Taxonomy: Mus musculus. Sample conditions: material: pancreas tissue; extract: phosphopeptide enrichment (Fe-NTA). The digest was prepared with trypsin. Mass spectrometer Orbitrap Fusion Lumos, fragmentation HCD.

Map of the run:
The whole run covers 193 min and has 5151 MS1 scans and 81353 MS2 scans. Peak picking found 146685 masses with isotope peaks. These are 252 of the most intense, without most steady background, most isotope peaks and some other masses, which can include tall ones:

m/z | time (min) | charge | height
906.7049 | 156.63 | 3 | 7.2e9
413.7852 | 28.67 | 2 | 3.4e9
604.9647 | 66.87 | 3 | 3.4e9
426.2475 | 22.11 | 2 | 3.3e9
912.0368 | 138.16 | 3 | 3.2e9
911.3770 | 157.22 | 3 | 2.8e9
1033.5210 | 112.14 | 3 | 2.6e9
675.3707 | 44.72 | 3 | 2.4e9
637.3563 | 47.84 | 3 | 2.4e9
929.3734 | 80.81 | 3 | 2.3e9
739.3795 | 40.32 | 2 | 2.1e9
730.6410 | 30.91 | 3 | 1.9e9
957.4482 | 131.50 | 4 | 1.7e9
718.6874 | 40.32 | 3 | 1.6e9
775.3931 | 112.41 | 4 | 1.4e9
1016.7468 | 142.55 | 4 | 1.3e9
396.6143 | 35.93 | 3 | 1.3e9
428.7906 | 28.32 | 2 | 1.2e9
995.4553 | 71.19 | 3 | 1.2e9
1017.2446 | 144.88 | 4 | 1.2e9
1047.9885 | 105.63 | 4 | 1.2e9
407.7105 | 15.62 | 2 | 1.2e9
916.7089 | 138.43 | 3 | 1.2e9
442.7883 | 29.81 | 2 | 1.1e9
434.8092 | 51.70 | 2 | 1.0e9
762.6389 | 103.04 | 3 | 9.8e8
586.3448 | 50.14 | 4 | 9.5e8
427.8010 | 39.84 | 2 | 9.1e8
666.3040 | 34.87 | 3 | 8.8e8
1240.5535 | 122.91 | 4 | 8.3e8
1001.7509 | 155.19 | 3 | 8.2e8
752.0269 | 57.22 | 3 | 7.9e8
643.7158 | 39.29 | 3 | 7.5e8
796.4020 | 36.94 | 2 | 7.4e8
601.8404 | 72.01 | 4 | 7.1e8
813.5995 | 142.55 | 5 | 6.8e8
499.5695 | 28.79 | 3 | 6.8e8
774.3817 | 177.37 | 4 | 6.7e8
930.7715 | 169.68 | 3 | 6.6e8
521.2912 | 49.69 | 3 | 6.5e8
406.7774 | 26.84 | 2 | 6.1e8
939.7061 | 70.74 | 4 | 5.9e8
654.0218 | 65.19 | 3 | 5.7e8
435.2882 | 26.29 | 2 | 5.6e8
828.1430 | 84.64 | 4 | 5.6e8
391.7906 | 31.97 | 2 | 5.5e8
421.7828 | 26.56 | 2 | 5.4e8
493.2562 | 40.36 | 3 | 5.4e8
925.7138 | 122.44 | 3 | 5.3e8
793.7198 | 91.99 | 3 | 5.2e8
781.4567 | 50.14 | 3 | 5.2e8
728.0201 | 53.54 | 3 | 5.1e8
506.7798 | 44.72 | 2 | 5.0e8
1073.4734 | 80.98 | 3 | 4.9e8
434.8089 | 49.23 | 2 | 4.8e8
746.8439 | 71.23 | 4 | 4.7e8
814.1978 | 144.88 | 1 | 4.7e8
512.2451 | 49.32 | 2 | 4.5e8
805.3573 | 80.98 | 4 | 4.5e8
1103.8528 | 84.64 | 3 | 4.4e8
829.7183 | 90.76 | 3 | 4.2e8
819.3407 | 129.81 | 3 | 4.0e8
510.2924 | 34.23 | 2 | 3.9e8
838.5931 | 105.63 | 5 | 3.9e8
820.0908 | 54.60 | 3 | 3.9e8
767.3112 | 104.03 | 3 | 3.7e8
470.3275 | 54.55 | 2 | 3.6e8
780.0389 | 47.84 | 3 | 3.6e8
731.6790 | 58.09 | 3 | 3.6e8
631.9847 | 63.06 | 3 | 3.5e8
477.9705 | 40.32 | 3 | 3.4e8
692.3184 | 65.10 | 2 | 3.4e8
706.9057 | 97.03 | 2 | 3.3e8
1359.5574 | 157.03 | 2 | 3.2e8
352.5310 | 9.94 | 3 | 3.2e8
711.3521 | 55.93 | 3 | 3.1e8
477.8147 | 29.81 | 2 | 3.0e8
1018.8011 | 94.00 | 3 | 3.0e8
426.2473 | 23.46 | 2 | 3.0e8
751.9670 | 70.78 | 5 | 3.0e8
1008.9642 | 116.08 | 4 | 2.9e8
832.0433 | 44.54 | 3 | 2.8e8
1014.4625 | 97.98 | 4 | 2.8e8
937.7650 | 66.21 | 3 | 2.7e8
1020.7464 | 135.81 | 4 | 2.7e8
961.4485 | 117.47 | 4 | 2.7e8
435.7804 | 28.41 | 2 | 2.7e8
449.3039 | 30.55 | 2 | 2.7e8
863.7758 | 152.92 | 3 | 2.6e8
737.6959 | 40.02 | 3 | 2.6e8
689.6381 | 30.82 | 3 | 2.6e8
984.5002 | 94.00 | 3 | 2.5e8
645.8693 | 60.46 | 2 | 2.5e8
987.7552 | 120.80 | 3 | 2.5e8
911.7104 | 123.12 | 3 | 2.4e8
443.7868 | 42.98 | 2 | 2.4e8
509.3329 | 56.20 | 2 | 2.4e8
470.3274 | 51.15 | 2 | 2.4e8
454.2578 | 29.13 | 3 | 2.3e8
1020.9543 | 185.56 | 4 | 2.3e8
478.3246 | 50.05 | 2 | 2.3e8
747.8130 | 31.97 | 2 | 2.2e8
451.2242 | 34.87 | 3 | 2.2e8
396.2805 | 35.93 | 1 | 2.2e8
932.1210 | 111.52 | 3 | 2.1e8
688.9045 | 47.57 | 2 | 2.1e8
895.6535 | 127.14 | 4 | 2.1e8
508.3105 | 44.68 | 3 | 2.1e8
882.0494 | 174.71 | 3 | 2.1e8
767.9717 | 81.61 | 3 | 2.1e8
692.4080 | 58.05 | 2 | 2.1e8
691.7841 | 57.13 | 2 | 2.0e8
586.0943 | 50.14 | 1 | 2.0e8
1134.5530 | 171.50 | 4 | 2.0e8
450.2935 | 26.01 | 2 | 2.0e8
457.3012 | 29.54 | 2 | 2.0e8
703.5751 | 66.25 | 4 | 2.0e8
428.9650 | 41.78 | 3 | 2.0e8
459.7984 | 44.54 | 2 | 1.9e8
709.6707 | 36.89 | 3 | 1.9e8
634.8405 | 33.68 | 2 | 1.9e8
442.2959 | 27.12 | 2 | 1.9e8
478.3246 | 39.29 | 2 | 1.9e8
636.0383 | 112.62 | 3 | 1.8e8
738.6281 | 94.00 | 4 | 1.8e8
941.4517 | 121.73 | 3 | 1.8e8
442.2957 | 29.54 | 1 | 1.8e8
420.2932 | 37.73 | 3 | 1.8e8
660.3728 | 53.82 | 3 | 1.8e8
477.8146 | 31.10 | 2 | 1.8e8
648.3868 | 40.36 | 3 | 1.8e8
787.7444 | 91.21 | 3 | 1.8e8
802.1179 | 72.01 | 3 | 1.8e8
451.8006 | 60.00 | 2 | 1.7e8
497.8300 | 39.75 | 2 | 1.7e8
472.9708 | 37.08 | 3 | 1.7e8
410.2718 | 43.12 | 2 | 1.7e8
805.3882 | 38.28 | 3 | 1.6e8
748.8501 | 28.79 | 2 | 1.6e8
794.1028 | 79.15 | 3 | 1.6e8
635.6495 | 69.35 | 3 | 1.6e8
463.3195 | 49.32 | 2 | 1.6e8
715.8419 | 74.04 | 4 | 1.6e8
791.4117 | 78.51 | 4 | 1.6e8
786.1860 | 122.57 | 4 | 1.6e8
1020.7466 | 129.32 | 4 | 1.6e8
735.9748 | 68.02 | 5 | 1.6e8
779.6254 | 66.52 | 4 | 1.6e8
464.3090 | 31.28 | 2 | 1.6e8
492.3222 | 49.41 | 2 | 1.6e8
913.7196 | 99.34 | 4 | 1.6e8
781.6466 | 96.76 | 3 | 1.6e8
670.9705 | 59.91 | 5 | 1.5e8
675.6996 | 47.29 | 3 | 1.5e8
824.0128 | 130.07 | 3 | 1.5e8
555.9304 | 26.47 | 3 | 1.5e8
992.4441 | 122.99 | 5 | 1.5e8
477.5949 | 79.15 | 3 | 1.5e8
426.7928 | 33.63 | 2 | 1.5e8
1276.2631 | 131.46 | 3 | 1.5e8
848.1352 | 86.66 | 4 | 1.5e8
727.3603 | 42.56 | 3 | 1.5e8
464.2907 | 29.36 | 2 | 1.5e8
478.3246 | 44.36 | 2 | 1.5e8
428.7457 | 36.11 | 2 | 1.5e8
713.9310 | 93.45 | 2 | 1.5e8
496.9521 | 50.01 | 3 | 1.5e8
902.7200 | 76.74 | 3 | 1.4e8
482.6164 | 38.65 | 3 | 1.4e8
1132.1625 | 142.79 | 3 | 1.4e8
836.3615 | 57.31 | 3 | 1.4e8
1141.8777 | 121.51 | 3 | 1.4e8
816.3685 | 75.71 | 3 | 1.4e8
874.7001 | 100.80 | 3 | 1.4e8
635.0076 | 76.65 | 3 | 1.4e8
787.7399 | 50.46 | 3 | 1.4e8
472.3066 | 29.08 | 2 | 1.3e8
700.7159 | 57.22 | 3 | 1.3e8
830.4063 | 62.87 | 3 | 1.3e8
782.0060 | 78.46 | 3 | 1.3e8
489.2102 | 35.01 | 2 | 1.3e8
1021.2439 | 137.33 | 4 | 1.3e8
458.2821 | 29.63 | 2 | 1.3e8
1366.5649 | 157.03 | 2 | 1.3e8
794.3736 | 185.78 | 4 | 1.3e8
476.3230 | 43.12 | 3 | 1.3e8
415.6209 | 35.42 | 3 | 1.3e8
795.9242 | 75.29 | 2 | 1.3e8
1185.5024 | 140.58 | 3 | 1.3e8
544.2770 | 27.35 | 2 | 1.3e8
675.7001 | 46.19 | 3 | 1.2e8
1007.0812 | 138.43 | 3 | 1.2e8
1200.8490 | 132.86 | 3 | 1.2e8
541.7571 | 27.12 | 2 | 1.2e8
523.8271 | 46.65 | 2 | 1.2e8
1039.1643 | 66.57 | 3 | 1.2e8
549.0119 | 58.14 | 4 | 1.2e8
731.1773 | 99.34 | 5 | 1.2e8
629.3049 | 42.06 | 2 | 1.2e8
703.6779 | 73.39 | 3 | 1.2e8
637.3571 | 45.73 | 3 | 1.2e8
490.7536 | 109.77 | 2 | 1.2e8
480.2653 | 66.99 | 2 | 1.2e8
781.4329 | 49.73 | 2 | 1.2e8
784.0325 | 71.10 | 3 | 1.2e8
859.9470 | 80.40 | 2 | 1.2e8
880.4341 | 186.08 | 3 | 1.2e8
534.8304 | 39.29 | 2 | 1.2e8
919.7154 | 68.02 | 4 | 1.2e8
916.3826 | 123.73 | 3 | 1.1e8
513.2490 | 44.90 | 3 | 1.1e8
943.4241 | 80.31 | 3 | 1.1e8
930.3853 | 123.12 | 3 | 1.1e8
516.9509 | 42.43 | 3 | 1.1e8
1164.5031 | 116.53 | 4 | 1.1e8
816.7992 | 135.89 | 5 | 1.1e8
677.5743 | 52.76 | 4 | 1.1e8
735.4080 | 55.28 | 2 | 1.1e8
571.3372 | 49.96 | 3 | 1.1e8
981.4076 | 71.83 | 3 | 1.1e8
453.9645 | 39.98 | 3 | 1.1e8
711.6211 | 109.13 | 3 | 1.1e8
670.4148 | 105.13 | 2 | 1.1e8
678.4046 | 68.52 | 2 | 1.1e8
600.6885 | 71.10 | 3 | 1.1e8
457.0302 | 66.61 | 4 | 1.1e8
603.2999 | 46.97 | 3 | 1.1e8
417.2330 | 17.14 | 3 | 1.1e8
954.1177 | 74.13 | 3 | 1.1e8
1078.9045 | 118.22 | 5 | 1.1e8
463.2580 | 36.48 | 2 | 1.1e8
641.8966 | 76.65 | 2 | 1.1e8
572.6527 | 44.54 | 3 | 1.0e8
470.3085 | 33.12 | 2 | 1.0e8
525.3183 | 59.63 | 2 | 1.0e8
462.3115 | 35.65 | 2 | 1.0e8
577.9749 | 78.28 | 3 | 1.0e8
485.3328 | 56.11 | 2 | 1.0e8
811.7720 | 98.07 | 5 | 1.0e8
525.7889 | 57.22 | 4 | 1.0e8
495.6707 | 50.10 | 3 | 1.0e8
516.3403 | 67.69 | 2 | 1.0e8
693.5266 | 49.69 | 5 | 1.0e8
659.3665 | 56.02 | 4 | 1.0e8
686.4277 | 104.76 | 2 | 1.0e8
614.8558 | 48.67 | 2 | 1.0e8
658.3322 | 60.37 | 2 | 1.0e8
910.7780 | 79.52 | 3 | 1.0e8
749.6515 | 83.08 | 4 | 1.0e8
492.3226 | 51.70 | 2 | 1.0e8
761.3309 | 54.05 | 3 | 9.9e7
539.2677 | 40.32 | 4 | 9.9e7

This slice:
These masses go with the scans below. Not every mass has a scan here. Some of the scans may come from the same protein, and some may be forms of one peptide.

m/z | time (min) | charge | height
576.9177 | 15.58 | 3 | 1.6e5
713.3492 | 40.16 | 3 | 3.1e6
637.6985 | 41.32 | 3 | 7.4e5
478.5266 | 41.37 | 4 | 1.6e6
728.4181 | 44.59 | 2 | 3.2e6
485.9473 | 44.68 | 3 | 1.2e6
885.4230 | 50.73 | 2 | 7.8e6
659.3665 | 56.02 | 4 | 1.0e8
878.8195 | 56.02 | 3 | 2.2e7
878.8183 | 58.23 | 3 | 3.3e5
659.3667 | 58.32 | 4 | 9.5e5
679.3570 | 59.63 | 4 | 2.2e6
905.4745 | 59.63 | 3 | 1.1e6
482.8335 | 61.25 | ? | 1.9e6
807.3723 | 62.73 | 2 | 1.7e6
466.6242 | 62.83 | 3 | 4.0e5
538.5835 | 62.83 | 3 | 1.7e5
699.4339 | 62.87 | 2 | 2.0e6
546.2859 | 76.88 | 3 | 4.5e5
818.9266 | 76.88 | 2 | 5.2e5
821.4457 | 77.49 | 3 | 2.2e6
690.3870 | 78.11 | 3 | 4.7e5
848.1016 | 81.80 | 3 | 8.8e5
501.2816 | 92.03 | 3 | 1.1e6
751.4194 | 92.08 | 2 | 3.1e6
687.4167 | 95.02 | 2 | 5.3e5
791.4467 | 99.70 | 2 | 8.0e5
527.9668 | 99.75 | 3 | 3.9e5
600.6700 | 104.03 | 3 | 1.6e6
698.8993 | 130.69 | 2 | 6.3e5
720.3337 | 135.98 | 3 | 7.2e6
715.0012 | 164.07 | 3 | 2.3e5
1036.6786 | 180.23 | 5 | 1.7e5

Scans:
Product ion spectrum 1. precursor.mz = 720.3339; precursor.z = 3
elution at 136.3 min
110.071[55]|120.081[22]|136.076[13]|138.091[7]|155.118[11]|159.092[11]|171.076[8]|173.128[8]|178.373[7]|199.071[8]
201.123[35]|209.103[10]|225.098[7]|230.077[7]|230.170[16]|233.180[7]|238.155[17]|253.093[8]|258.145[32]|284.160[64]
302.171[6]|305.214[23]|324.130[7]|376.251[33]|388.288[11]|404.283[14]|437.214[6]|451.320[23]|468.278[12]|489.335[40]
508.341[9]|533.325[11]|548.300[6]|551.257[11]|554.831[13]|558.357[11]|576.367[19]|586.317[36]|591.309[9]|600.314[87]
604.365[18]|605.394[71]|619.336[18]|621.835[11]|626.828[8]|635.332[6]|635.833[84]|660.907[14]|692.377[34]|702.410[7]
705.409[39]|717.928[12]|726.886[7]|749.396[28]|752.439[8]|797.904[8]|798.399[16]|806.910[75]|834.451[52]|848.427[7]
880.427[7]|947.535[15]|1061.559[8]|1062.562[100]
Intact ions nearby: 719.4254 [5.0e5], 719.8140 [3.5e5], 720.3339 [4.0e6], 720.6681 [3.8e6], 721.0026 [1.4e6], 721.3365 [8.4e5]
Putative peptide: (+304.21)-AISEELDHALNDM(+15.99)TS(+79.97)I
Confidence in the match: 0.90
Close rivals: (+304.21)-AISEELDHALNDM(+15.99)T(+79.97)SI [0.05]
Protein: Tropomyosin alpha-1 chain (Tpm1, P58771)
Fragment assignments (top candidate):
  1062.562 b7
  600.314 b8++
  635.833 b9++
  806.910 b12++
  110.071 Imm-H
  834.451 b5
  489.335 b2
  705.409 b4
  201.123 y2-H3PO4
  692.377 b10++
  376.251 b1
  749.396 b11++
  305.214 cleaved tag
  576.367 b3
  798.399 b12-NH3++
  947.535 b6
  558.357 b3-H2O
  209.103 int. HA
  591.309 b8-H2O++
  797.904 b12-H2O++
  626.828 b9-H2O++
  253.093 int. DH
  324.130 int. DHA
  880.427 b13++
  230.077 int. ND
  225.098 int. DH-CO
  302.171 y3-H3PO4
  437.214 int. LDHA

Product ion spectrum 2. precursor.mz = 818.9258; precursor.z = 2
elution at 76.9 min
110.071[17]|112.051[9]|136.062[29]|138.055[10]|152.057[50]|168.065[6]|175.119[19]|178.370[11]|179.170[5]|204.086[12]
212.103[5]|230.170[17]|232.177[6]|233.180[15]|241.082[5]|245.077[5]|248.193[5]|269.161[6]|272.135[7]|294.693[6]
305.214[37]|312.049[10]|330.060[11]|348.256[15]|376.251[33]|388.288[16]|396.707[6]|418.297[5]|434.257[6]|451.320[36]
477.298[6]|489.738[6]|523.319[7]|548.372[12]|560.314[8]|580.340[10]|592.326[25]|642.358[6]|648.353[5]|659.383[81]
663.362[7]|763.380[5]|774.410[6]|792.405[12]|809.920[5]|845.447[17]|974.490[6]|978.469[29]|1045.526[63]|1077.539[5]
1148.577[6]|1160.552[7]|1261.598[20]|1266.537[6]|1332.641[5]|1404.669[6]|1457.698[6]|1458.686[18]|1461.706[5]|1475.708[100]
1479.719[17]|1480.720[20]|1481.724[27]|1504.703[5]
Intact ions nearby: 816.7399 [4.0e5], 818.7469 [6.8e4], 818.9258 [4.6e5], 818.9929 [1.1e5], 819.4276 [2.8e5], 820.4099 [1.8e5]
Putative peptide: (+304.21)-ATDAEADVASLNR
Confidence in the match: 0.99
Protein: Tropomyosin alpha-1 chain (Tpm1, P58771) (or a close relative)
Fragment assignments:
  659.383 y6
  1045.526 y10
  305.214 cleaved tag
  376.251 b1
  978.469 b7
  592.326 b3
  1261.598 y12
  175.119 y1
  845.447 y8
  348.256 a1
  792.405 b5
  560.314 y5
  1160.552 y11
  663.362 b4
  272.135 y2-NH3
  477.298 b2
  642.358 y6-NH3
  774.410 y7
  1148.577 b9
  974.490 y9
  809.920 precursor-H2O++
  1077.539 b8

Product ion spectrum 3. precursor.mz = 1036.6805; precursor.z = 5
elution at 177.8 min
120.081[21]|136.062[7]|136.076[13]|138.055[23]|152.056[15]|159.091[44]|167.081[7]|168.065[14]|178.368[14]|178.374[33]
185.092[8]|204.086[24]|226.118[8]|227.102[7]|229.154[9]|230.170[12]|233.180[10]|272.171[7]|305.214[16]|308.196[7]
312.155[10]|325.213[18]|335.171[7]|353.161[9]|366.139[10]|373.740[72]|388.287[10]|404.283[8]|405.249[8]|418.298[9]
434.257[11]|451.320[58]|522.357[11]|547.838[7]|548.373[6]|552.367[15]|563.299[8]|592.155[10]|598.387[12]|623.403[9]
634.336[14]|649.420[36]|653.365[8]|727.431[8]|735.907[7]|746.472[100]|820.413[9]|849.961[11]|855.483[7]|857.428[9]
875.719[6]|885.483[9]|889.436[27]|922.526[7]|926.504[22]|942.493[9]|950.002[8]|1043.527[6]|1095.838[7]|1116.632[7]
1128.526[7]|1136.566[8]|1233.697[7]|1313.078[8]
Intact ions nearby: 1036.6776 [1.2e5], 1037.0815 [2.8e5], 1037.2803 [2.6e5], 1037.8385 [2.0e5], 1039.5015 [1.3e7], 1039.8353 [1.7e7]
Putative peptide: (+304.21)-EEAWS(+79.97)PGPLDSEDQQMASHENPVDILIMDDDDVPSWPPTK(+304.21)
Confidence in the match: 0.85
Protein: Zinc finger protein 787 (Znf787, Q8BIF9)
Fragment assignments:
  746.472 y4
  373.740 y4++
  451.320 y1
  159.091 Imm-W
  649.420 y3
  889.436 b5-H3PO4
  325.213 y3++
  305.214 cleaved tag
  552.367 y2
  634.336 b3
  434.257 b1
  312.155 int. PVD
  820.413 b4
  1313.078 b21-H3PO4++
  563.299 b2
  185.092 int. PS
  1116.632 y7
  167.081 int. PS-H2O

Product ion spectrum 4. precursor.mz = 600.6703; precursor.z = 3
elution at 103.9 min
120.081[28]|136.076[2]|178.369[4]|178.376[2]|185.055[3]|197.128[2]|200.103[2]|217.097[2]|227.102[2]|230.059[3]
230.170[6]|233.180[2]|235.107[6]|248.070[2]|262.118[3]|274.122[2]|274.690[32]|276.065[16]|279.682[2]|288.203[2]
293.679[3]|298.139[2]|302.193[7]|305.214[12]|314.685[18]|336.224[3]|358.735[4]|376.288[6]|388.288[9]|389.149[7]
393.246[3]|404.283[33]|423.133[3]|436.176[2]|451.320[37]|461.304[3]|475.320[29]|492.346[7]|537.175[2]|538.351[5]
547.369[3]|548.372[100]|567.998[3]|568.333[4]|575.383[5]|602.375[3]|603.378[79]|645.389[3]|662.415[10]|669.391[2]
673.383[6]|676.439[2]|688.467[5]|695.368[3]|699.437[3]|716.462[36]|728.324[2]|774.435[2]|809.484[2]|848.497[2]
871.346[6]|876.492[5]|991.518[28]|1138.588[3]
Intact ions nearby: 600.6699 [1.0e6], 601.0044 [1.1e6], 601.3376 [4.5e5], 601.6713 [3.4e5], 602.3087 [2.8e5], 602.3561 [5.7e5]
Putative peptide: (+304.21)-VAQLC(+57.02)DFNPK(+304.21)
Confidence in the match: 0.99
Protein: Clathrin light chain B (Cltb, Q6IRU5)
Fragment assignments:
  548.372 y2
  603.378 b3
  451.320 y1
  716.462 b4
  404.283 b1
  274.690 y2++
  475.320 b2
  991.518 b6
  120.081 Imm-F
  276.065 int. C(+57.02)D
  305.214 cleaved tag
  662.415 y3
  389.149 int. LC(+57.02)D
  376.288 a1
  688.467 a4
  575.383 a3
  876.492 b5
  262.118 int. FN
  423.133 int. C(+57.02)DF
  699.437 b4-NH3
  1138.588 b7
  645.389 y3-NH3
  200.103 int. AQ
  848.497 a5
  274.122 int. LC(+57.02)
  809.484 y4
  248.070 int. C(+57.02)D-CO
  537.175 int. C(+57.02)DFN

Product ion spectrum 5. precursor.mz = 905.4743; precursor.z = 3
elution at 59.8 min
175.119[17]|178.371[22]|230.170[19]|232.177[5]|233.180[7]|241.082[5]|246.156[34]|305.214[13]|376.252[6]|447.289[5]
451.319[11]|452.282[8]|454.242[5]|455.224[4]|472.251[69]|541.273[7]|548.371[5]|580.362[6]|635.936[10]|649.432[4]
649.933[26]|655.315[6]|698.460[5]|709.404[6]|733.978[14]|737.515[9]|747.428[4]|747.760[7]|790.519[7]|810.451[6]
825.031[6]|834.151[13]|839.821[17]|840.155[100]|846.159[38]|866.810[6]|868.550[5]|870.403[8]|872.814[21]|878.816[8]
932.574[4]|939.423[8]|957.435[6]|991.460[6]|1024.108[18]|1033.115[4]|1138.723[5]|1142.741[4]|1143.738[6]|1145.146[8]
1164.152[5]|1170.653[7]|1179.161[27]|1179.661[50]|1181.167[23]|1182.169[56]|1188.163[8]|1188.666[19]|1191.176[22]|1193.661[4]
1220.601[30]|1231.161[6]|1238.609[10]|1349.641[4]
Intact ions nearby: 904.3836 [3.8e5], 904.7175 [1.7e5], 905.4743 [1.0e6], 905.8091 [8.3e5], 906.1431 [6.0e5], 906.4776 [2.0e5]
Putative peptide: (+304.21)-K(+304.21)K(+304.21)EPAIS(+79.97)SQNS(+79.97)PEAR
Confidence in the match: 0.98
Protein: Transcription elongation factor A protein 1 (Tcea1, P10711)
Fragment assignments:
  472.251 y4
  246.156 y2
  649.933 b3++
  872.814 precursor-H3PO4+++
  175.119 y1
  733.978 b5++
  305.214 cleaved tag
  737.515 b1
  870.403 y8-H3PO4
  790.519 b6++
  541.273 y5-H3PO4
  825.031 b7-H3PO4++
  655.315 y6-H3PO4
  698.460 b4++
  868.550 b8-H3PO4++
  454.242 y4-H2O
  455.224 y4-NH3
  932.574 b9-H3PO4++

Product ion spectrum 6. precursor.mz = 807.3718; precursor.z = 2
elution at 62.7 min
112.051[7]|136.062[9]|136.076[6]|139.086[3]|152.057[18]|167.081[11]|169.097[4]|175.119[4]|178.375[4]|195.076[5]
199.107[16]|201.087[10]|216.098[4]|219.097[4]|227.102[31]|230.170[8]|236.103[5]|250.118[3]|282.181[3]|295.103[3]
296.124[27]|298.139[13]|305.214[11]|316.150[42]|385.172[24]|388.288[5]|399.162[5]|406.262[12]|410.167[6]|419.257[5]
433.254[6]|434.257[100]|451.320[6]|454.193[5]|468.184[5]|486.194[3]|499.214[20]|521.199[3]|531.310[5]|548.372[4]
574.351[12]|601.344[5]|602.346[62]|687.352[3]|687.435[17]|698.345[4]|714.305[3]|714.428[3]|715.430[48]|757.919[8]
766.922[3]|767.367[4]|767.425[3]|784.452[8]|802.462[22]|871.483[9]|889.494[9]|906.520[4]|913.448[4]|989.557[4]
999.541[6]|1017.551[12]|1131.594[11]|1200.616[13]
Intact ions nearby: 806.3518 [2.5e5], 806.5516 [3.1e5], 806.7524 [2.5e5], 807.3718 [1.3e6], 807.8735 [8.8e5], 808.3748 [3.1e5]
Putative peptide: (+304.21)-EPAISSQNS(+79.97)PEA
Confidence in the match: 0.99
Protein: Transcription elongation factor A protein 1 (Tcea1, P10711)
Fragment assignments:
  434.257 b1
  602.346 b3
  715.430 b4
  316.150 y3
  227.102 int. PE
  385.172 y4-H3PO4
  802.462 b5
  499.214 y5-H3PO4
  687.435 a4
  199.107 int. PE-CO
  1200.616 b9-H3PO4
  298.139 y3-H2O
  574.351 a3
  1017.551 b7
  406.262 a1
  1131.594 b8
  305.214 cleaved tag
  201.087 y2-H2O
  889.494 b6
  871.483 b6-H2O
  784.452 b5-H2O
  999.541 b7-H2O
  531.310 b2
  219.097 y2
  989.557 a7
  169.097 int. PA
  216.098 int. SQ
  282.181 int. PAI
  714.305 y7-H3PO4

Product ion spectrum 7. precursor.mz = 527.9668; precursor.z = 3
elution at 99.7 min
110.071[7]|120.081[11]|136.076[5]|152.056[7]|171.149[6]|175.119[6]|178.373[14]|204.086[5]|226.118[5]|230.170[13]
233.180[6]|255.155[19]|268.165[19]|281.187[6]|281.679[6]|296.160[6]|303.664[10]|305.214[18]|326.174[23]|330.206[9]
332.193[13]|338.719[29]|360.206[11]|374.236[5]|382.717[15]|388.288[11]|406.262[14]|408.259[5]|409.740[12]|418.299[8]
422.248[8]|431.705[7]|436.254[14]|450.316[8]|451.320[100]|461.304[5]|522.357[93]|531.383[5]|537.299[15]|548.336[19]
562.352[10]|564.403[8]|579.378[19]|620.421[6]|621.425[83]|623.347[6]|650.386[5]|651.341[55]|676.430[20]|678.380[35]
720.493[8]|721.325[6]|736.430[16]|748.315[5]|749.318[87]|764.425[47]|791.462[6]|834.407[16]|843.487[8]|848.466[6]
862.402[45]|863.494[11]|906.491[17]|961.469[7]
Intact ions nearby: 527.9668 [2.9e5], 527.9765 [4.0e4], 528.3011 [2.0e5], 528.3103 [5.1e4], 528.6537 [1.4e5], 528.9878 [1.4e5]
Putative peptide: (+304.21)-S(+79.97)YNLVVAK(+304.21)
Confidence in the match: 0.98
Protein: Band 4.1-like protein 2 (Epb41l2, O70318)
Fragment assignments:
  451.320 y1
  522.357 y2
  749.318 b3
  621.425 y3
  651.341 b3-H3PO4
  764.425 b4-H3PO4
  862.402 b4
  305.214 cleaved tag
  834.407 a4
  537.299 b2-H3PO4
  863.494 b5-H3PO4
  720.493 y4
  961.469 b5
  721.325 a3
  136.076 Imm-Y

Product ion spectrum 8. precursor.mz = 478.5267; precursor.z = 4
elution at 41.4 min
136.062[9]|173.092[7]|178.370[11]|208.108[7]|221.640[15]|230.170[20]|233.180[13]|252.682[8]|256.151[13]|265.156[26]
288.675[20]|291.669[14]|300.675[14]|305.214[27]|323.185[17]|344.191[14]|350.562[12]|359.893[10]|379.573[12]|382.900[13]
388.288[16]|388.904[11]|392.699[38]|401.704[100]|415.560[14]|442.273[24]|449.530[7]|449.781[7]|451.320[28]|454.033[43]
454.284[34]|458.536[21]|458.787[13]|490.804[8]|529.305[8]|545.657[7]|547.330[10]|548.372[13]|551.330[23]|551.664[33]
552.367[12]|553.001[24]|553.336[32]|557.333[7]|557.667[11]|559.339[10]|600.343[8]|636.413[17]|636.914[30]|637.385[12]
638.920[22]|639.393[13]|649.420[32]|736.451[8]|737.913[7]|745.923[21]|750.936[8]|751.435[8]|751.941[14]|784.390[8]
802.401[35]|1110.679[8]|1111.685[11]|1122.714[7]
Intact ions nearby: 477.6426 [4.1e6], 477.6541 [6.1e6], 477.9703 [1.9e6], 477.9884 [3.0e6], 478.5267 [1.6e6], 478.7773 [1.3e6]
Putative peptide: (+304.21)-RDS(+79.97)K(+304.21)SPTK(+304.21)
Confidence in the match: 0.85
Protein: Band 4.1-like protein 2 (Epb41l2, O70318)
Fragment assignments:
  454.033 precursor-H3PO4++++
  454.284 precursor-H3PO4++++ iso1
  649.420 y3
  451.320 y1
  305.214 cleaved tag
  288.675 b2++
  323.185 b3-H3PO4++
  552.367 y2
  736.451 y4

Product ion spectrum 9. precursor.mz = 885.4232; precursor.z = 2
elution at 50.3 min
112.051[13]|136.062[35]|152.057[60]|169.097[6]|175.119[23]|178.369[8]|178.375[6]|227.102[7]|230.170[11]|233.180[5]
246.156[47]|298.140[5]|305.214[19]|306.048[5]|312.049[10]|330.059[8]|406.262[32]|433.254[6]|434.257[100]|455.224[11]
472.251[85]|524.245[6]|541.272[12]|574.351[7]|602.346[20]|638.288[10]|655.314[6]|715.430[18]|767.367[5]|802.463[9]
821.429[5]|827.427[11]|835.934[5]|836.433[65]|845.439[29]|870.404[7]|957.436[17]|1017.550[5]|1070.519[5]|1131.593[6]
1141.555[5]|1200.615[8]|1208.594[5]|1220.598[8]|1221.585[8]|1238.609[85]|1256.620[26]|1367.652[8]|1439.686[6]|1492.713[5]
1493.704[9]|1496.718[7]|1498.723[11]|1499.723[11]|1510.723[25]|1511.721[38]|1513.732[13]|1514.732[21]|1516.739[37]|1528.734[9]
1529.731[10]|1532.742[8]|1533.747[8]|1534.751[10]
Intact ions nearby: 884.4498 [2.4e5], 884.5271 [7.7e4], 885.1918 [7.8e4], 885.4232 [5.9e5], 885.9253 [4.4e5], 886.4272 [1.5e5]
Relative to scan 6, this peptide measures about 156.10 Da heavier. The peaks in common include scan 6's b1, b3, b4, b5, b7 and b8. Moved by the same mass: that scan's y3 to 472.251 (y4 here).
Putative peptide: (+304.21)-EPAISSQNS(+79.97)PEAR
Confidence in the match: 0.99
Protein: Transcription elongation factor A protein 1 (Tcea1, P10711)
Fragment assignments:
  434.257 b1
  1238.609 y12-H3PO4
  472.251 y4
  836.433 precursor-H3PO4++
  246.156 y2
  406.262 a1
  175.119 y1
  602.346 b3
  305.214 cleaved tag
  715.430 b4
  957.436 y9-H3PO4
  541.272 y5-H3PO4
  455.224 y4-NH3
  802.463 b5
  1200.615 b9-H3PO4
  227.102 int. PE
  574.351 a3
  870.404 y8-H3PO4
  655.314 y6-H3PO4
  169.097 int. PA
  1131.593 b8
  1141.555 y11-H3PO4
  1017.550 b7
  1070.519 y10-H3PO4
  298.140 int. PEA

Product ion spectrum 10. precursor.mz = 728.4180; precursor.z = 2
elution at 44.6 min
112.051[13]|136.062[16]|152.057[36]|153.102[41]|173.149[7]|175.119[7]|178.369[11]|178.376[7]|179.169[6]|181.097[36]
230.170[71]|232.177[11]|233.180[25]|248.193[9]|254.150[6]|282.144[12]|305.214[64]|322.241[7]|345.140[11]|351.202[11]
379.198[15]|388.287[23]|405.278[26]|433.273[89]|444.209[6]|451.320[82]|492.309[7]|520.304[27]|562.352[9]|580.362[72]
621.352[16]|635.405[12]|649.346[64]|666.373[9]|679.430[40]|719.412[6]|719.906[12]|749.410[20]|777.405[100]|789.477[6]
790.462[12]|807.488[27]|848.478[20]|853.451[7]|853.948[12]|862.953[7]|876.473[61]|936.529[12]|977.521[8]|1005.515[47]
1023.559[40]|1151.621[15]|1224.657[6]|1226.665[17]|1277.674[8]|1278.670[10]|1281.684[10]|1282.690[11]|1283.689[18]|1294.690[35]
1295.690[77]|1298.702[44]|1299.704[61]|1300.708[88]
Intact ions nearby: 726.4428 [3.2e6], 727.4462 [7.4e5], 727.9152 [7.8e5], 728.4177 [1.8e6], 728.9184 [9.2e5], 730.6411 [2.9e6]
Putative peptide: (+304.21)-QSEQVEK(+304.21)
Confidence in the match: 0.99
Protein: Clathrin light chain B (Cltb, Q6IRU5)
Fragment assignments:
  777.405 b4
  433.273 b1
  451.320 y1
  580.362 y2
  649.346 b3
  305.214 cleaved tag
  876.473 b5
  1005.515 b6
  1023.559 y6
  679.430 y3
  520.304 b2
  807.488 y4
  405.278 a1
  749.410 a4
  848.478 a5
  621.352 a3
  936.529 y5
  719.906 precursor-NH3++
  790.462 y4-NH3
  345.140 int. SEQ
  562.352 y2-H2O
  977.521 a6
  492.309 a2
  789.477 y4-H2O
  719.412 precursor-H2O++
  444.209 int. SEQV

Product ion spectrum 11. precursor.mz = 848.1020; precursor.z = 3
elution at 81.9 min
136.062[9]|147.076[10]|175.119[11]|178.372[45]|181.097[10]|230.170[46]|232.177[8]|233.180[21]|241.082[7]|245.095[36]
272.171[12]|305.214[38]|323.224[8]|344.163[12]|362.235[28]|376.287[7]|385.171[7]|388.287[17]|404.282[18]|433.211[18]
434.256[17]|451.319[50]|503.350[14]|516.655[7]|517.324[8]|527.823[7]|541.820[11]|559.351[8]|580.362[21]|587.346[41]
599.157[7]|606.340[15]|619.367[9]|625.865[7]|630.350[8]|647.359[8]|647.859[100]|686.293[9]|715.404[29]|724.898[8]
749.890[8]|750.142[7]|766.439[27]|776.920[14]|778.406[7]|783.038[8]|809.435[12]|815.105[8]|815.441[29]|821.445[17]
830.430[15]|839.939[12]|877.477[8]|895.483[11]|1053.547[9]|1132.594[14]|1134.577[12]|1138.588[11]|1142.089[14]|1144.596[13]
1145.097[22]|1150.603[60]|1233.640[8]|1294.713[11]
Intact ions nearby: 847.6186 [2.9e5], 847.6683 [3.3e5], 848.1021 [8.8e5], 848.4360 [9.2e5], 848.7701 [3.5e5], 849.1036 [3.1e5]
Putative peptide: (+304.21)-ESK(+304.21)EET(+79.97)PGTEWEK(+304.21)
Confidence in the match: 0.99
Protein: Clathrin light chain B (Cltb, Q6IRU5)
Fragment assignments:
  647.859 b6-H3PO4++
  1150.603 y7
  451.319 y1
  305.214 cleaved tag
  815.441 precursor-H3PO4+++
  766.439 y3
  580.362 y2
  434.256 b1
  606.340 b5++
  1132.594 y7-H2O
  839.939 b10-H3PO4++
  1294.713 b6-H3PO4
  541.820 b4++
  895.483 y4
  1053.547 y6
  1233.640 y8-H3PO4
  724.898 b8-H3PO4++
  877.477 y4-H2O
  385.171 int. PGTE

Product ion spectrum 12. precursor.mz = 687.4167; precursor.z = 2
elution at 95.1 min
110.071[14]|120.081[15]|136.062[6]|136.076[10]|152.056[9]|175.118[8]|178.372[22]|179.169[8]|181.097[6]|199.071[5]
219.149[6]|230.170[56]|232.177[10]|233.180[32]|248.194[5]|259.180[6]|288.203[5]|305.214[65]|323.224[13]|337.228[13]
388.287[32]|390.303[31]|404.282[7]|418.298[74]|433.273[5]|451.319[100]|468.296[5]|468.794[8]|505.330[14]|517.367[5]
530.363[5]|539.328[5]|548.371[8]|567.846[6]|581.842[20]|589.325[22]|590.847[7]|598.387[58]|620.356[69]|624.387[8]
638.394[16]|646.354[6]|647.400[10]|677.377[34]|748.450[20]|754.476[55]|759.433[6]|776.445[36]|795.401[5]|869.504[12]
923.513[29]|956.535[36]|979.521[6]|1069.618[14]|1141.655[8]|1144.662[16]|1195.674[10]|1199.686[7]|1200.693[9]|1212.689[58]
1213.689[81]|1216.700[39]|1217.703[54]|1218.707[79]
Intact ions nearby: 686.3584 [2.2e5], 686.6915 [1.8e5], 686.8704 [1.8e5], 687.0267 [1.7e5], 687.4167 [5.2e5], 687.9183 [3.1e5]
Putative peptide: (+304.21)-LSDGVFK(+304.21)
Confidence in the match: 0.99
Protein: Prolargin (Prelp, Q9JK53)
Fragment assignments:
  451.319 y1
  418.298 b1
  620.356 b3
  305.214 cleaved tag
  598.387 y2
  754.476 y4
  776.445 b5
  956.535 y6
  677.377 b4
  390.303 a1
  923.513 b6
  748.450 a5
  120.081 Imm-F
  505.330 b2
  869.504 y5

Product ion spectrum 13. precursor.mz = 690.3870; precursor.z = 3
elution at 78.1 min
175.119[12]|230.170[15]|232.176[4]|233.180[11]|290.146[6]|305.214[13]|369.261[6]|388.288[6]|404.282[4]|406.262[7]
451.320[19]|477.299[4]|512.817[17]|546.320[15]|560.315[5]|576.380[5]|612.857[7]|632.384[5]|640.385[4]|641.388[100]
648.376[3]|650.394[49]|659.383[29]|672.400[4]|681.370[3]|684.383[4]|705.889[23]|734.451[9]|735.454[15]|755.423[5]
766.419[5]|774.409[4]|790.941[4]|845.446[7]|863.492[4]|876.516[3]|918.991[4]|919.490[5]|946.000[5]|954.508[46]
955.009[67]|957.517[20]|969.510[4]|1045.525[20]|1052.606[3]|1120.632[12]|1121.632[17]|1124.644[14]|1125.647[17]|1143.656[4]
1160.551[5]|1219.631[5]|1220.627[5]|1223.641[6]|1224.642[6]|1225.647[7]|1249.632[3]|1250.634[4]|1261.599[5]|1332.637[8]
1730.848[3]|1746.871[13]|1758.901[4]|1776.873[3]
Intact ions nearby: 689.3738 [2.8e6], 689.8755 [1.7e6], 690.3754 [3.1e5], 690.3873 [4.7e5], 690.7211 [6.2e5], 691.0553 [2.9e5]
Against scan 2, this peptide measures about 432.30 Da heavier. The peaks in common include that scan's y1, y5, y6, y7, y8, y10, y11 and y12.
Putative peptide: (+304.21)-K(+304.21)ATDAEADVASLNR
Confidence in the match: 0.99
Protein: Tropomyosin alpha-1 chain (Tpm1, P58771) (or a close relative)
Fragment assignments:
  659.383 y6
  705.889 b8++
  1045.525 y10
  512.817 b4++
  305.214 cleaved tag
  175.119 y1
  1332.637 y13
  845.446 y8
  612.857 b6++
  369.261 b1++
  560.315 y5
  755.423 b9++
  1261.599 y12
  1160.551 y11
  790.941 b10++
  774.409 y7
  684.383 precursor-H2O+++
  648.376 b7++

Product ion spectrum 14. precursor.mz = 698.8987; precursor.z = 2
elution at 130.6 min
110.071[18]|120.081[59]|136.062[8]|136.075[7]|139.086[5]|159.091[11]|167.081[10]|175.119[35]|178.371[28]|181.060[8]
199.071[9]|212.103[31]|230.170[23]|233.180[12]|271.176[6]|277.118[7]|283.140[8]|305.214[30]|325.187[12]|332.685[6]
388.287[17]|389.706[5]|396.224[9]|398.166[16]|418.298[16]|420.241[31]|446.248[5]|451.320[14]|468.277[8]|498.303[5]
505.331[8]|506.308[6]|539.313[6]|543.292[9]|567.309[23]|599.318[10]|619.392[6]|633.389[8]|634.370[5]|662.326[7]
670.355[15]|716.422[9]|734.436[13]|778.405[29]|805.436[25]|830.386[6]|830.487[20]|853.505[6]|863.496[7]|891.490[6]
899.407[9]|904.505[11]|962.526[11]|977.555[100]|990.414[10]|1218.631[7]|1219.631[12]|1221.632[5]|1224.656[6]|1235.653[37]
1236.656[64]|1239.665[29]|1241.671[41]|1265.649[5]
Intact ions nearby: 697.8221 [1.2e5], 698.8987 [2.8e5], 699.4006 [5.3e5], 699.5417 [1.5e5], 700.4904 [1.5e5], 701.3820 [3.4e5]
Putative peptide: (+304.21)-DFPNLAFIR
Confidence in the match: 0.99
Protein: Prolargin (Prelp, Q9JK53)
Fragment assignments:
  977.555 y8
  120.081 Imm-F
  175.119 y1
  420.241 b1
  305.214 cleaved tag
  778.405 b4
  567.309 b2
  830.487 y7
  325.187 int. PNL
  962.526 b6
  396.224 int. PNLA
  543.292 int. PNLAF
  863.496 a5
  271.176 y2-NH3
  619.392 y5
  891.490 b5
  539.313 a2
  506.308 y4

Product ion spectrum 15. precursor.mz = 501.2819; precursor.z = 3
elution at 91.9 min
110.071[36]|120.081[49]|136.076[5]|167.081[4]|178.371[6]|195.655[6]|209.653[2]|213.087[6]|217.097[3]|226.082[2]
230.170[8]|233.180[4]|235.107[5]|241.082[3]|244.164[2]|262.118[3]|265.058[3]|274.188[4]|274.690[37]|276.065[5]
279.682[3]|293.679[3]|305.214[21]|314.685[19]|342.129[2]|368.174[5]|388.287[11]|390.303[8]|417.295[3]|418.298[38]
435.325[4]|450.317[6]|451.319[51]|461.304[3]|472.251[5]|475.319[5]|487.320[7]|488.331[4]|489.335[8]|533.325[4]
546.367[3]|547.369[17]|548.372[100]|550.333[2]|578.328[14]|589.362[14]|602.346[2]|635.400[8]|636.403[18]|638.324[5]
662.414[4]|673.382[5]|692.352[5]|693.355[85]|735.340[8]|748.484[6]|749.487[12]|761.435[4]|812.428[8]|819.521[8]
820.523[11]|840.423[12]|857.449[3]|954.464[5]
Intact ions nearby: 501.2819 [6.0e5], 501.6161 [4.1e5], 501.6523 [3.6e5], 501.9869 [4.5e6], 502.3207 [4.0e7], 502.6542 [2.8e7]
Against scan 4, the neutral mass is about 298.17 Da lighter. Shared peaks include scan 4's y1, y2, y2++ and y3. Shifted by that mass: that scan's b4 to 418.298 (b1 here), b5 to 578.328 (b2 here), b6 to 693.355 (b3 here), b7 to 840.423 (b4 here).
Putative peptide: (+304.21)-LC(+57.02)DFNPK(+304.21)
Confidence in the match: 0.99
Protein: Clathrin light chain B (Cltb, Q6IRU5) (or a close relative)
Fragment assignments:
  548.372 y2
  693.355 b3
  451.319 y1
  120.081 Imm-F
  418.298 b1
  274.690 y2++
  305.214 cleaved tag
  578.328 b2
  840.423 b4
  390.303 a1
  812.428 a4
  954.464 b5
  276.065 int. C(+57.02)D
  662.414 y3
  262.118 int. FN
  550.333 a2

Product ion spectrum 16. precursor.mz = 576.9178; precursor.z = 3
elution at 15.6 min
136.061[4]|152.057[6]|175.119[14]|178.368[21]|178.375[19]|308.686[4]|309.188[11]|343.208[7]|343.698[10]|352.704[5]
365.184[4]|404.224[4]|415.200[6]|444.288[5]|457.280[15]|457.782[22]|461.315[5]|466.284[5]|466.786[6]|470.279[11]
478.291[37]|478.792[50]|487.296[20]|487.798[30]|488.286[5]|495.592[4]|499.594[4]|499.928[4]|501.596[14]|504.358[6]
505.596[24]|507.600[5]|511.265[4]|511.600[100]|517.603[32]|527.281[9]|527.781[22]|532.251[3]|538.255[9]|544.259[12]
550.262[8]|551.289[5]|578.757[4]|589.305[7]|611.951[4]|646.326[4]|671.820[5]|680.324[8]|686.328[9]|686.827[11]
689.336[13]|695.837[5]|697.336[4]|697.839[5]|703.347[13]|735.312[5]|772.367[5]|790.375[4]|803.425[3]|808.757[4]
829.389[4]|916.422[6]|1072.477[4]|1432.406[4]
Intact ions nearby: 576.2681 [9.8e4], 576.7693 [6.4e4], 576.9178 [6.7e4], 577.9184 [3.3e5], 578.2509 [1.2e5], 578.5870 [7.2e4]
Putative peptide: (+304.21)-RSS(+79.97)SGS(+79.97)GGGGATGAR
Confidence in the match: 0.65
Close rivals: (+304.21)-RS(+79.97)SSGS(+79.97)GGGGATGAR [0.35]
Protein: CUE domain-containing protein 1 (Cuedc1, Q8R3V6)
Fragment assignments (top candidate):
  175.119 y1
  703.347 y9
  544.259 precursor-H3PO4+++
  309.188 b3-H3PO4++
  589.305 y7
  916.422 y12-H3PO4
  415.200 y11-H3PO4++
  772.367 y10-H3PO4
  352.704 b4-H3PO4++
  461.315 b1
  697.336 b3-H2O
  404.224 y4
  646.326 y8
  829.389 y11-H3PO4
  578.757 b10-H3PO4++

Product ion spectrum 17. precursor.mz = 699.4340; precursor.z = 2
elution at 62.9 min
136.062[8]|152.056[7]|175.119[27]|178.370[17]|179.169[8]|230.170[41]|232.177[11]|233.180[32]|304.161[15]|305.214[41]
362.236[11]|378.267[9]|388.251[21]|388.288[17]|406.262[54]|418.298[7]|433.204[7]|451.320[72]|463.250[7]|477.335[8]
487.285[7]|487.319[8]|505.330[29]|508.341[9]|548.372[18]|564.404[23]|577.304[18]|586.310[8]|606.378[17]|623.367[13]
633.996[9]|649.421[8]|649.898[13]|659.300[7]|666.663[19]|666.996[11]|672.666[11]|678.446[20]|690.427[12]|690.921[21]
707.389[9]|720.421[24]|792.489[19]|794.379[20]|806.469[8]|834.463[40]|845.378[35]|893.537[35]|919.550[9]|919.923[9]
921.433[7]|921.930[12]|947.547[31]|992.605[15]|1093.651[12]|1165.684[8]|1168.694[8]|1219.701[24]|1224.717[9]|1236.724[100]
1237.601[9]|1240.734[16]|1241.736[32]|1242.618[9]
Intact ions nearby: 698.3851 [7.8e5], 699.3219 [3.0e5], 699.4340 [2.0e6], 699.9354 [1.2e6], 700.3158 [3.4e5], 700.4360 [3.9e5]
Putative peptide: (+304.21)-TVTNNLK(+304.21)
Confidence in the match: 0.99
Protein: Tropomyosin alpha-1 chain (Tpm1, P58771)
Fragment assignments:
  451.320 y1
  406.262 b1
  305.214 cleaved tag
  834.463 b5
  893.537 y5
  947.547 b6
  505.330 b2
  720.421 b4
  564.404 y2
  690.921 precursor-NH3++
  678.446 y3
  792.489 y4
  606.378 b3
  992.605 y6
  690.427 precursor-H2O++
  378.267 a1
  919.550 a6
  806.469 a5
  487.319 b2-H2O
  477.335 a2

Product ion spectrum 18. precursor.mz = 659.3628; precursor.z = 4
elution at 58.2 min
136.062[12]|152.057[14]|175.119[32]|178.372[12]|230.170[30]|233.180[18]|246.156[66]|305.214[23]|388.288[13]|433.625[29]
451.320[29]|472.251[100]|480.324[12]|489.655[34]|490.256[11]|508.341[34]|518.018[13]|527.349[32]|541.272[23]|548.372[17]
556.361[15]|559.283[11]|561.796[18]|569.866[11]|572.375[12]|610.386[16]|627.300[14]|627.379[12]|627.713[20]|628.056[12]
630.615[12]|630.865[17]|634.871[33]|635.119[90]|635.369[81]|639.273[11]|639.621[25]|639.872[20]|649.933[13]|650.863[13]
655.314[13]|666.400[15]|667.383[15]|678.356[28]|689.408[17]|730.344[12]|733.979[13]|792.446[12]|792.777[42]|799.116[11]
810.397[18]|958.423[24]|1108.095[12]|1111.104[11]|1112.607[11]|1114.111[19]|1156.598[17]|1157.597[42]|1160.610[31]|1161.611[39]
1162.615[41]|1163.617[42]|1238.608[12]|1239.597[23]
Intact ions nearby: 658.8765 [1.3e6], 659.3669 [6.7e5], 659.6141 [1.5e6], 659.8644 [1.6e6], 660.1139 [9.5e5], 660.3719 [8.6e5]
Compared with scan 5, the neutral mass is about 79.98 Da lighter. Shared peaks include that scan's b3++, b5++, y1, y2 and y4.
Putative peptide: (+304.21)-K(+304.21)K(+304.21)EPAISSQNS(+79.97)PEAR
Confidence in the match: 0.90
Close rivals: (+304.21)-K(+304.21)K(+304.21)EPAIS(+79.97)SQNSPEAR [0.05]
Protein: Transcription elongation factor A protein 1 (Tcea1, P10711)
Fragment assignments (top candidate):
  472.251 y4
  635.119 precursor-H3PO4++++ iso1
  635.369 precursor-H3PO4++++ iso2
  246.156 y2
  489.655 b5+++
  634.871 precursor-H3PO4++++
  527.349 b6+++
  175.119 y1
  433.625 b3+++
  541.272 y5-H3PO4
  305.214 cleaved tag
  556.361 b7+++
  655.314 y6-H3PO4
  649.933 b3++
  733.979 b5++
  628.056 b9+++
  1238.608 y12-H3PO4

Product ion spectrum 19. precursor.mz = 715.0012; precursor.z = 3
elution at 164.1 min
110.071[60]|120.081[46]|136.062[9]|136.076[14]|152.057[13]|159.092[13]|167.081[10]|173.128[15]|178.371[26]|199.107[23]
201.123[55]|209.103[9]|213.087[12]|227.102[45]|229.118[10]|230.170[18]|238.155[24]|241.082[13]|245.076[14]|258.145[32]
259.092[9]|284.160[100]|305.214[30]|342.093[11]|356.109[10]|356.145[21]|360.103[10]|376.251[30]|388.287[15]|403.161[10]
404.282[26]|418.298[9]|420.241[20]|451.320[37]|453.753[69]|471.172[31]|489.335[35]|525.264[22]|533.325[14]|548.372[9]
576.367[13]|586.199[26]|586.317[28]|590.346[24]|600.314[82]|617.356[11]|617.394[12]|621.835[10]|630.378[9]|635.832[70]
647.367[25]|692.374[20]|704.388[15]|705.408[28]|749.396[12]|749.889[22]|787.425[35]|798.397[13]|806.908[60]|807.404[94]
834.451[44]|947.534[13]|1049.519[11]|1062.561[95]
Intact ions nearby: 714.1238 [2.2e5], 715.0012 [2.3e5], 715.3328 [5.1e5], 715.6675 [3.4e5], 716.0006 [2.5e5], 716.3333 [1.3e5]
Compared with scan 1, this peptide measures about 16.00 Da lighter. Shared peaks include scan 1's b5, b6, b7, b8++, b9++, b10++, b11++ and b12++.
Putative peptide: (+304.21)-AISEELDHALNDMTS(+79.97)I
Confidence in the match: 0.90
Close rivals: (+304.21)-AISEELDHALNDMT(+79.97)SI [0.05]
Protein: Tropomyosin alpha-1 chain (Tpm1, P58771)
Fragment assignments (top candidate):
  1062.561 b7
  807.404 b12++ iso1
  600.314 b8++
  635.832 b9++
  806.908 b12++
  110.071 Imm-H
  201.123 y2-H3PO4
  834.451 b5
  489.335 b2
  305.214 cleaved tag
  376.251 b1
  705.408 b4
  692.374 b10++
  798.397 b12-NH3++
  576.367 b3
  947.534 b6
  749.396 b11++
  548.372 a3

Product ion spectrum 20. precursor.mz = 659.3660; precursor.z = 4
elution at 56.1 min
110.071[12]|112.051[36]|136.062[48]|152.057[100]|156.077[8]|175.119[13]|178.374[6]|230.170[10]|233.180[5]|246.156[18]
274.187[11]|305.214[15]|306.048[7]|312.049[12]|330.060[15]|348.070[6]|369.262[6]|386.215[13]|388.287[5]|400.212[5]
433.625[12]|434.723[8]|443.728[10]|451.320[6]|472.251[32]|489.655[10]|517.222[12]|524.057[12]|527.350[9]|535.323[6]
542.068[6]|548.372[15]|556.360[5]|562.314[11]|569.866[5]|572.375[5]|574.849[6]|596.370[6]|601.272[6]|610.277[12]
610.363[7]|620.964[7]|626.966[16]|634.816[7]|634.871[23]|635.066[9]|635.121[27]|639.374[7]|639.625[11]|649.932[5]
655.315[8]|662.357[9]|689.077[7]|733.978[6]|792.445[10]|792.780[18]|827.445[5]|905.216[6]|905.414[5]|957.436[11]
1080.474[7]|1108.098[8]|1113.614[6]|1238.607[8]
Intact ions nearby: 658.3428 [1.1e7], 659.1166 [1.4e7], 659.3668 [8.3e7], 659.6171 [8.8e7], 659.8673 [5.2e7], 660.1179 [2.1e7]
Same precursor as scan 18, but 2 min earlier. Shared peaks include scan 18's b3+++, b5++, b5+++, b6+++, b7+++, y1, y2 and y4.
Putative peptide: (+304.21)-K(+304.21)K(+304.21)EPAISSQNS(+79.97)PEAR
Confidence in the match: 0.95
Protein: Transcription elongation factor A protein 1 (Tcea1, P10711)
Fragment assignments:
  472.251 y4
  635.121 precursor-H3PO4++++ iso1
  634.871 precursor-H3PO4++++
  246.156 y2
  305.214 cleaved tag
  175.119 y1
  433.625 b3+++
  957.436 y9-H3PO4
  489.655 b5+++
  527.350 b6+++
  1238.607 y12-H3PO4
  655.315 y6-H3PO4
  369.262 b1++
  733.978 b5++
  649.932 b3++
  556.360 b7+++

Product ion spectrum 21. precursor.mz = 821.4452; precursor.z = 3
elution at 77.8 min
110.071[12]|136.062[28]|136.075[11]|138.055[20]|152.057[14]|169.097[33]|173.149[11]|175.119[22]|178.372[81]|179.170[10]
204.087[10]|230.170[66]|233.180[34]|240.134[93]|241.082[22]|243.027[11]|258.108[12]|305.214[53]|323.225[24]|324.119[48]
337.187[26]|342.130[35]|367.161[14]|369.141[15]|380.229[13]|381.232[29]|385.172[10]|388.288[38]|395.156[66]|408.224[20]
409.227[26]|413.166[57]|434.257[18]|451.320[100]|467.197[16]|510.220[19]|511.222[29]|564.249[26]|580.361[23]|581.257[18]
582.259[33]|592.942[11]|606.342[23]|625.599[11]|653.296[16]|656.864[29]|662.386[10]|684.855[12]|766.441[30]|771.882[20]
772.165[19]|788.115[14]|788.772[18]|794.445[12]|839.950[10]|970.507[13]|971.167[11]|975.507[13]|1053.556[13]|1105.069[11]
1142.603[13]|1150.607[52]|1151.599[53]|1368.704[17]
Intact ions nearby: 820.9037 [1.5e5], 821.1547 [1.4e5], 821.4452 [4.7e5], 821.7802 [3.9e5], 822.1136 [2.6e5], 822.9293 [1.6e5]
Against scan 11, the neutral mass is about 79.97 Da lighter. Recurring here: scan 11's b1, b5++, y1, y2, y3, y6 and y7.
Putative peptide: (+304.21)-ESK(+304.21)EETPGTEWEK(+304.21)
Confidence in the match: 0.99
Protein: Clathrin light chain B (Cltb, Q6IRU5)
Fragment assignments:
  451.320 y1
  305.214 cleaved tag
  1150.607 y7
  766.441 y3
  656.864 b6++
  580.361 y2
  606.342 b5++
  434.257 b1
  1053.556 y6
  839.950 b10-H2O++

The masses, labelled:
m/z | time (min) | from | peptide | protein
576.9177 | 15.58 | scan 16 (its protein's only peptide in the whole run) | (+304.21)-RSS(+79.97)SGS(+79.97)GGGGATGAR (site uncertain) | Cuedc1 (rests on one peptide)
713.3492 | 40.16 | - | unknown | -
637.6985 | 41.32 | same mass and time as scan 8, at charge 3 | (+304.21)-RDS(+79.97)K(+304.21)SPTK(+304.21) | Epb41l2
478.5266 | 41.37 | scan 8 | (+304.21)-RDS(+79.97)K(+304.21)SPTK(+304.21) | Epb41l2
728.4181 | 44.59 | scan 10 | (+304.21)-QSEQVEK(+304.21) | Cltb
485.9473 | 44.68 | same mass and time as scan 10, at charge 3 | (+304.21)-QSEQVEK(+304.21) | Cltb
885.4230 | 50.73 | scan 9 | (+304.21)-EPAISSQNS(+79.97)PEAR | Tcea1
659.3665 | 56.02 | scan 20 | (+304.21)-K(+304.21)K(+304.21)EPAISSQNS(+79.97)PEAR | Tcea1
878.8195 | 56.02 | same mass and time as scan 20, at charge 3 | (+304.21)-K(+304.21)K(+304.21)EPAISSQNS(+79.97)PEAR | Tcea1
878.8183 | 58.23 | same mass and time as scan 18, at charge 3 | (+304.21)-K(+304.21)K(+304.21)EPAISSQNS(+79.97)PEAR (site uncertain) | Tcea1
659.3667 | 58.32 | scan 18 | (+304.21)-K(+304.21)K(+304.21)EPAISSQNS(+79.97)PEAR (site uncertain) | Tcea1
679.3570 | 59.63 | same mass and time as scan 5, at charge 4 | (+304.21)-K(+304.21)K(+304.21)EPAIS(+79.97)SQNS(+79.97)PEAR | Tcea1
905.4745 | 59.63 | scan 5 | (+304.21)-K(+304.21)K(+304.21)EPAIS(+79.97)SQNS(+79.97)PEAR | Tcea1
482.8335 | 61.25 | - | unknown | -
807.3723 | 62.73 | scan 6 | (+304.21)-EPAISSQNS(+79.97)PEA | Tcea1
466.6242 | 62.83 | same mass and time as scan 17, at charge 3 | (+304.21)-TVTNNLK(+304.21) | Tpm1
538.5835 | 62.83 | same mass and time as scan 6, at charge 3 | (+304.21)-EPAISSQNS(+79.97)PEA | Tcea1
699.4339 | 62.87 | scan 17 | (+304.21)-TVTNNLK(+304.21) | Tpm1
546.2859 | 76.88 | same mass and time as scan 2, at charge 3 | (+304.21)-ATDAEADVASLNR | Tpm1 (or a close relative)
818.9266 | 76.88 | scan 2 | (+304.21)-ATDAEADVASLNR | Tpm1 (or a close relative)
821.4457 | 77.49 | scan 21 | (+304.21)-ESK(+304.21)EETPGTEWEK(+304.21) | Cltb
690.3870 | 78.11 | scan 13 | (+304.21)-K(+304.21)ATDAEADVASLNR | Tpm1 (or a close relative)
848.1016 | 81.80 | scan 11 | (+304.21)-ESK(+304.21)EET(+79.97)PGTEWEK(+304.21) | Cltb
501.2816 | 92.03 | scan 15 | (+304.21)-LC(+57.02)DFNPK(+304.21) | Cltb (or a close relative)
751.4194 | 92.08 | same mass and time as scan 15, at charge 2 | (+304.21)-LC(+57.02)DFNPK(+304.21) | Cltb (or a close relative)
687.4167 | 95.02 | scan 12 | (+304.21)-LSDGVFK(+304.21) | Prelp
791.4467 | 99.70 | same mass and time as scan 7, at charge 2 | (+304.21)-S(+79.97)YNLVVAK(+304.21) | Epb41l2
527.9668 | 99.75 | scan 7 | (+304.21)-S(+79.97)YNLVVAK(+304.21) | Epb41l2
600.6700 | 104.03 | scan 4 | (+304.21)-VAQLC(+57.02)DFNPK(+304.21) | Cltb
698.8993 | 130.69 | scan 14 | (+304.21)-DFPNLAFIR | Prelp
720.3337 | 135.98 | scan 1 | (+304.21)-AISEELDHALNDM(+15.99)TS(+79.97)I (site uncertain) | Tpm1
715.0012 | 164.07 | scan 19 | (+304.21)-AISEELDHALNDMTS(+79.97)I (site uncertain) | Tpm1
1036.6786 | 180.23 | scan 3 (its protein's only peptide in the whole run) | (+304.21)-EEAWS(+79.97)PGPLDSEDQQMASHENPVDILIMDDDDVPSWPPTK(+304.21) | Znf787 (rests on one peptide)

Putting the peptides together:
- Scans 1, 2, 13, 17 and 19: 4 peptides of Tropomyosin alpha-1 chain (Tpm1, P58771). These scans cover residues 77-90, 199-205 and 269-284 of its 284 residues. 2 of the peptides could also come from a close relative.
- Scans 4, 10, 11, 15 and 21: 4 peptides of Clathrin light chain B (Cltb, Q6IRU5). These scans cover residues 143-149 and 182-204 of its 229 residues. 1 of the peptides could also come from a close relative.
- Scans 5, 6, 9, 18 and 20: 3 peptides of Transcription elongation factor A protein 1 (Tcea1, P10711). These scans cover residues 90-104 of its 301 residues.
- Scans 7 and 8: 2 peptides of Band 4.1-like protein 2 (Epb41l2, O70318). These scans cover residues 86-93 and 578-585 of its 988 residues.
- Scans 12 and 14: 2 peptides of Prolargin (Prelp, Q9JK53). These scans cover residues 203-209 and 260-268 of its 378 residues.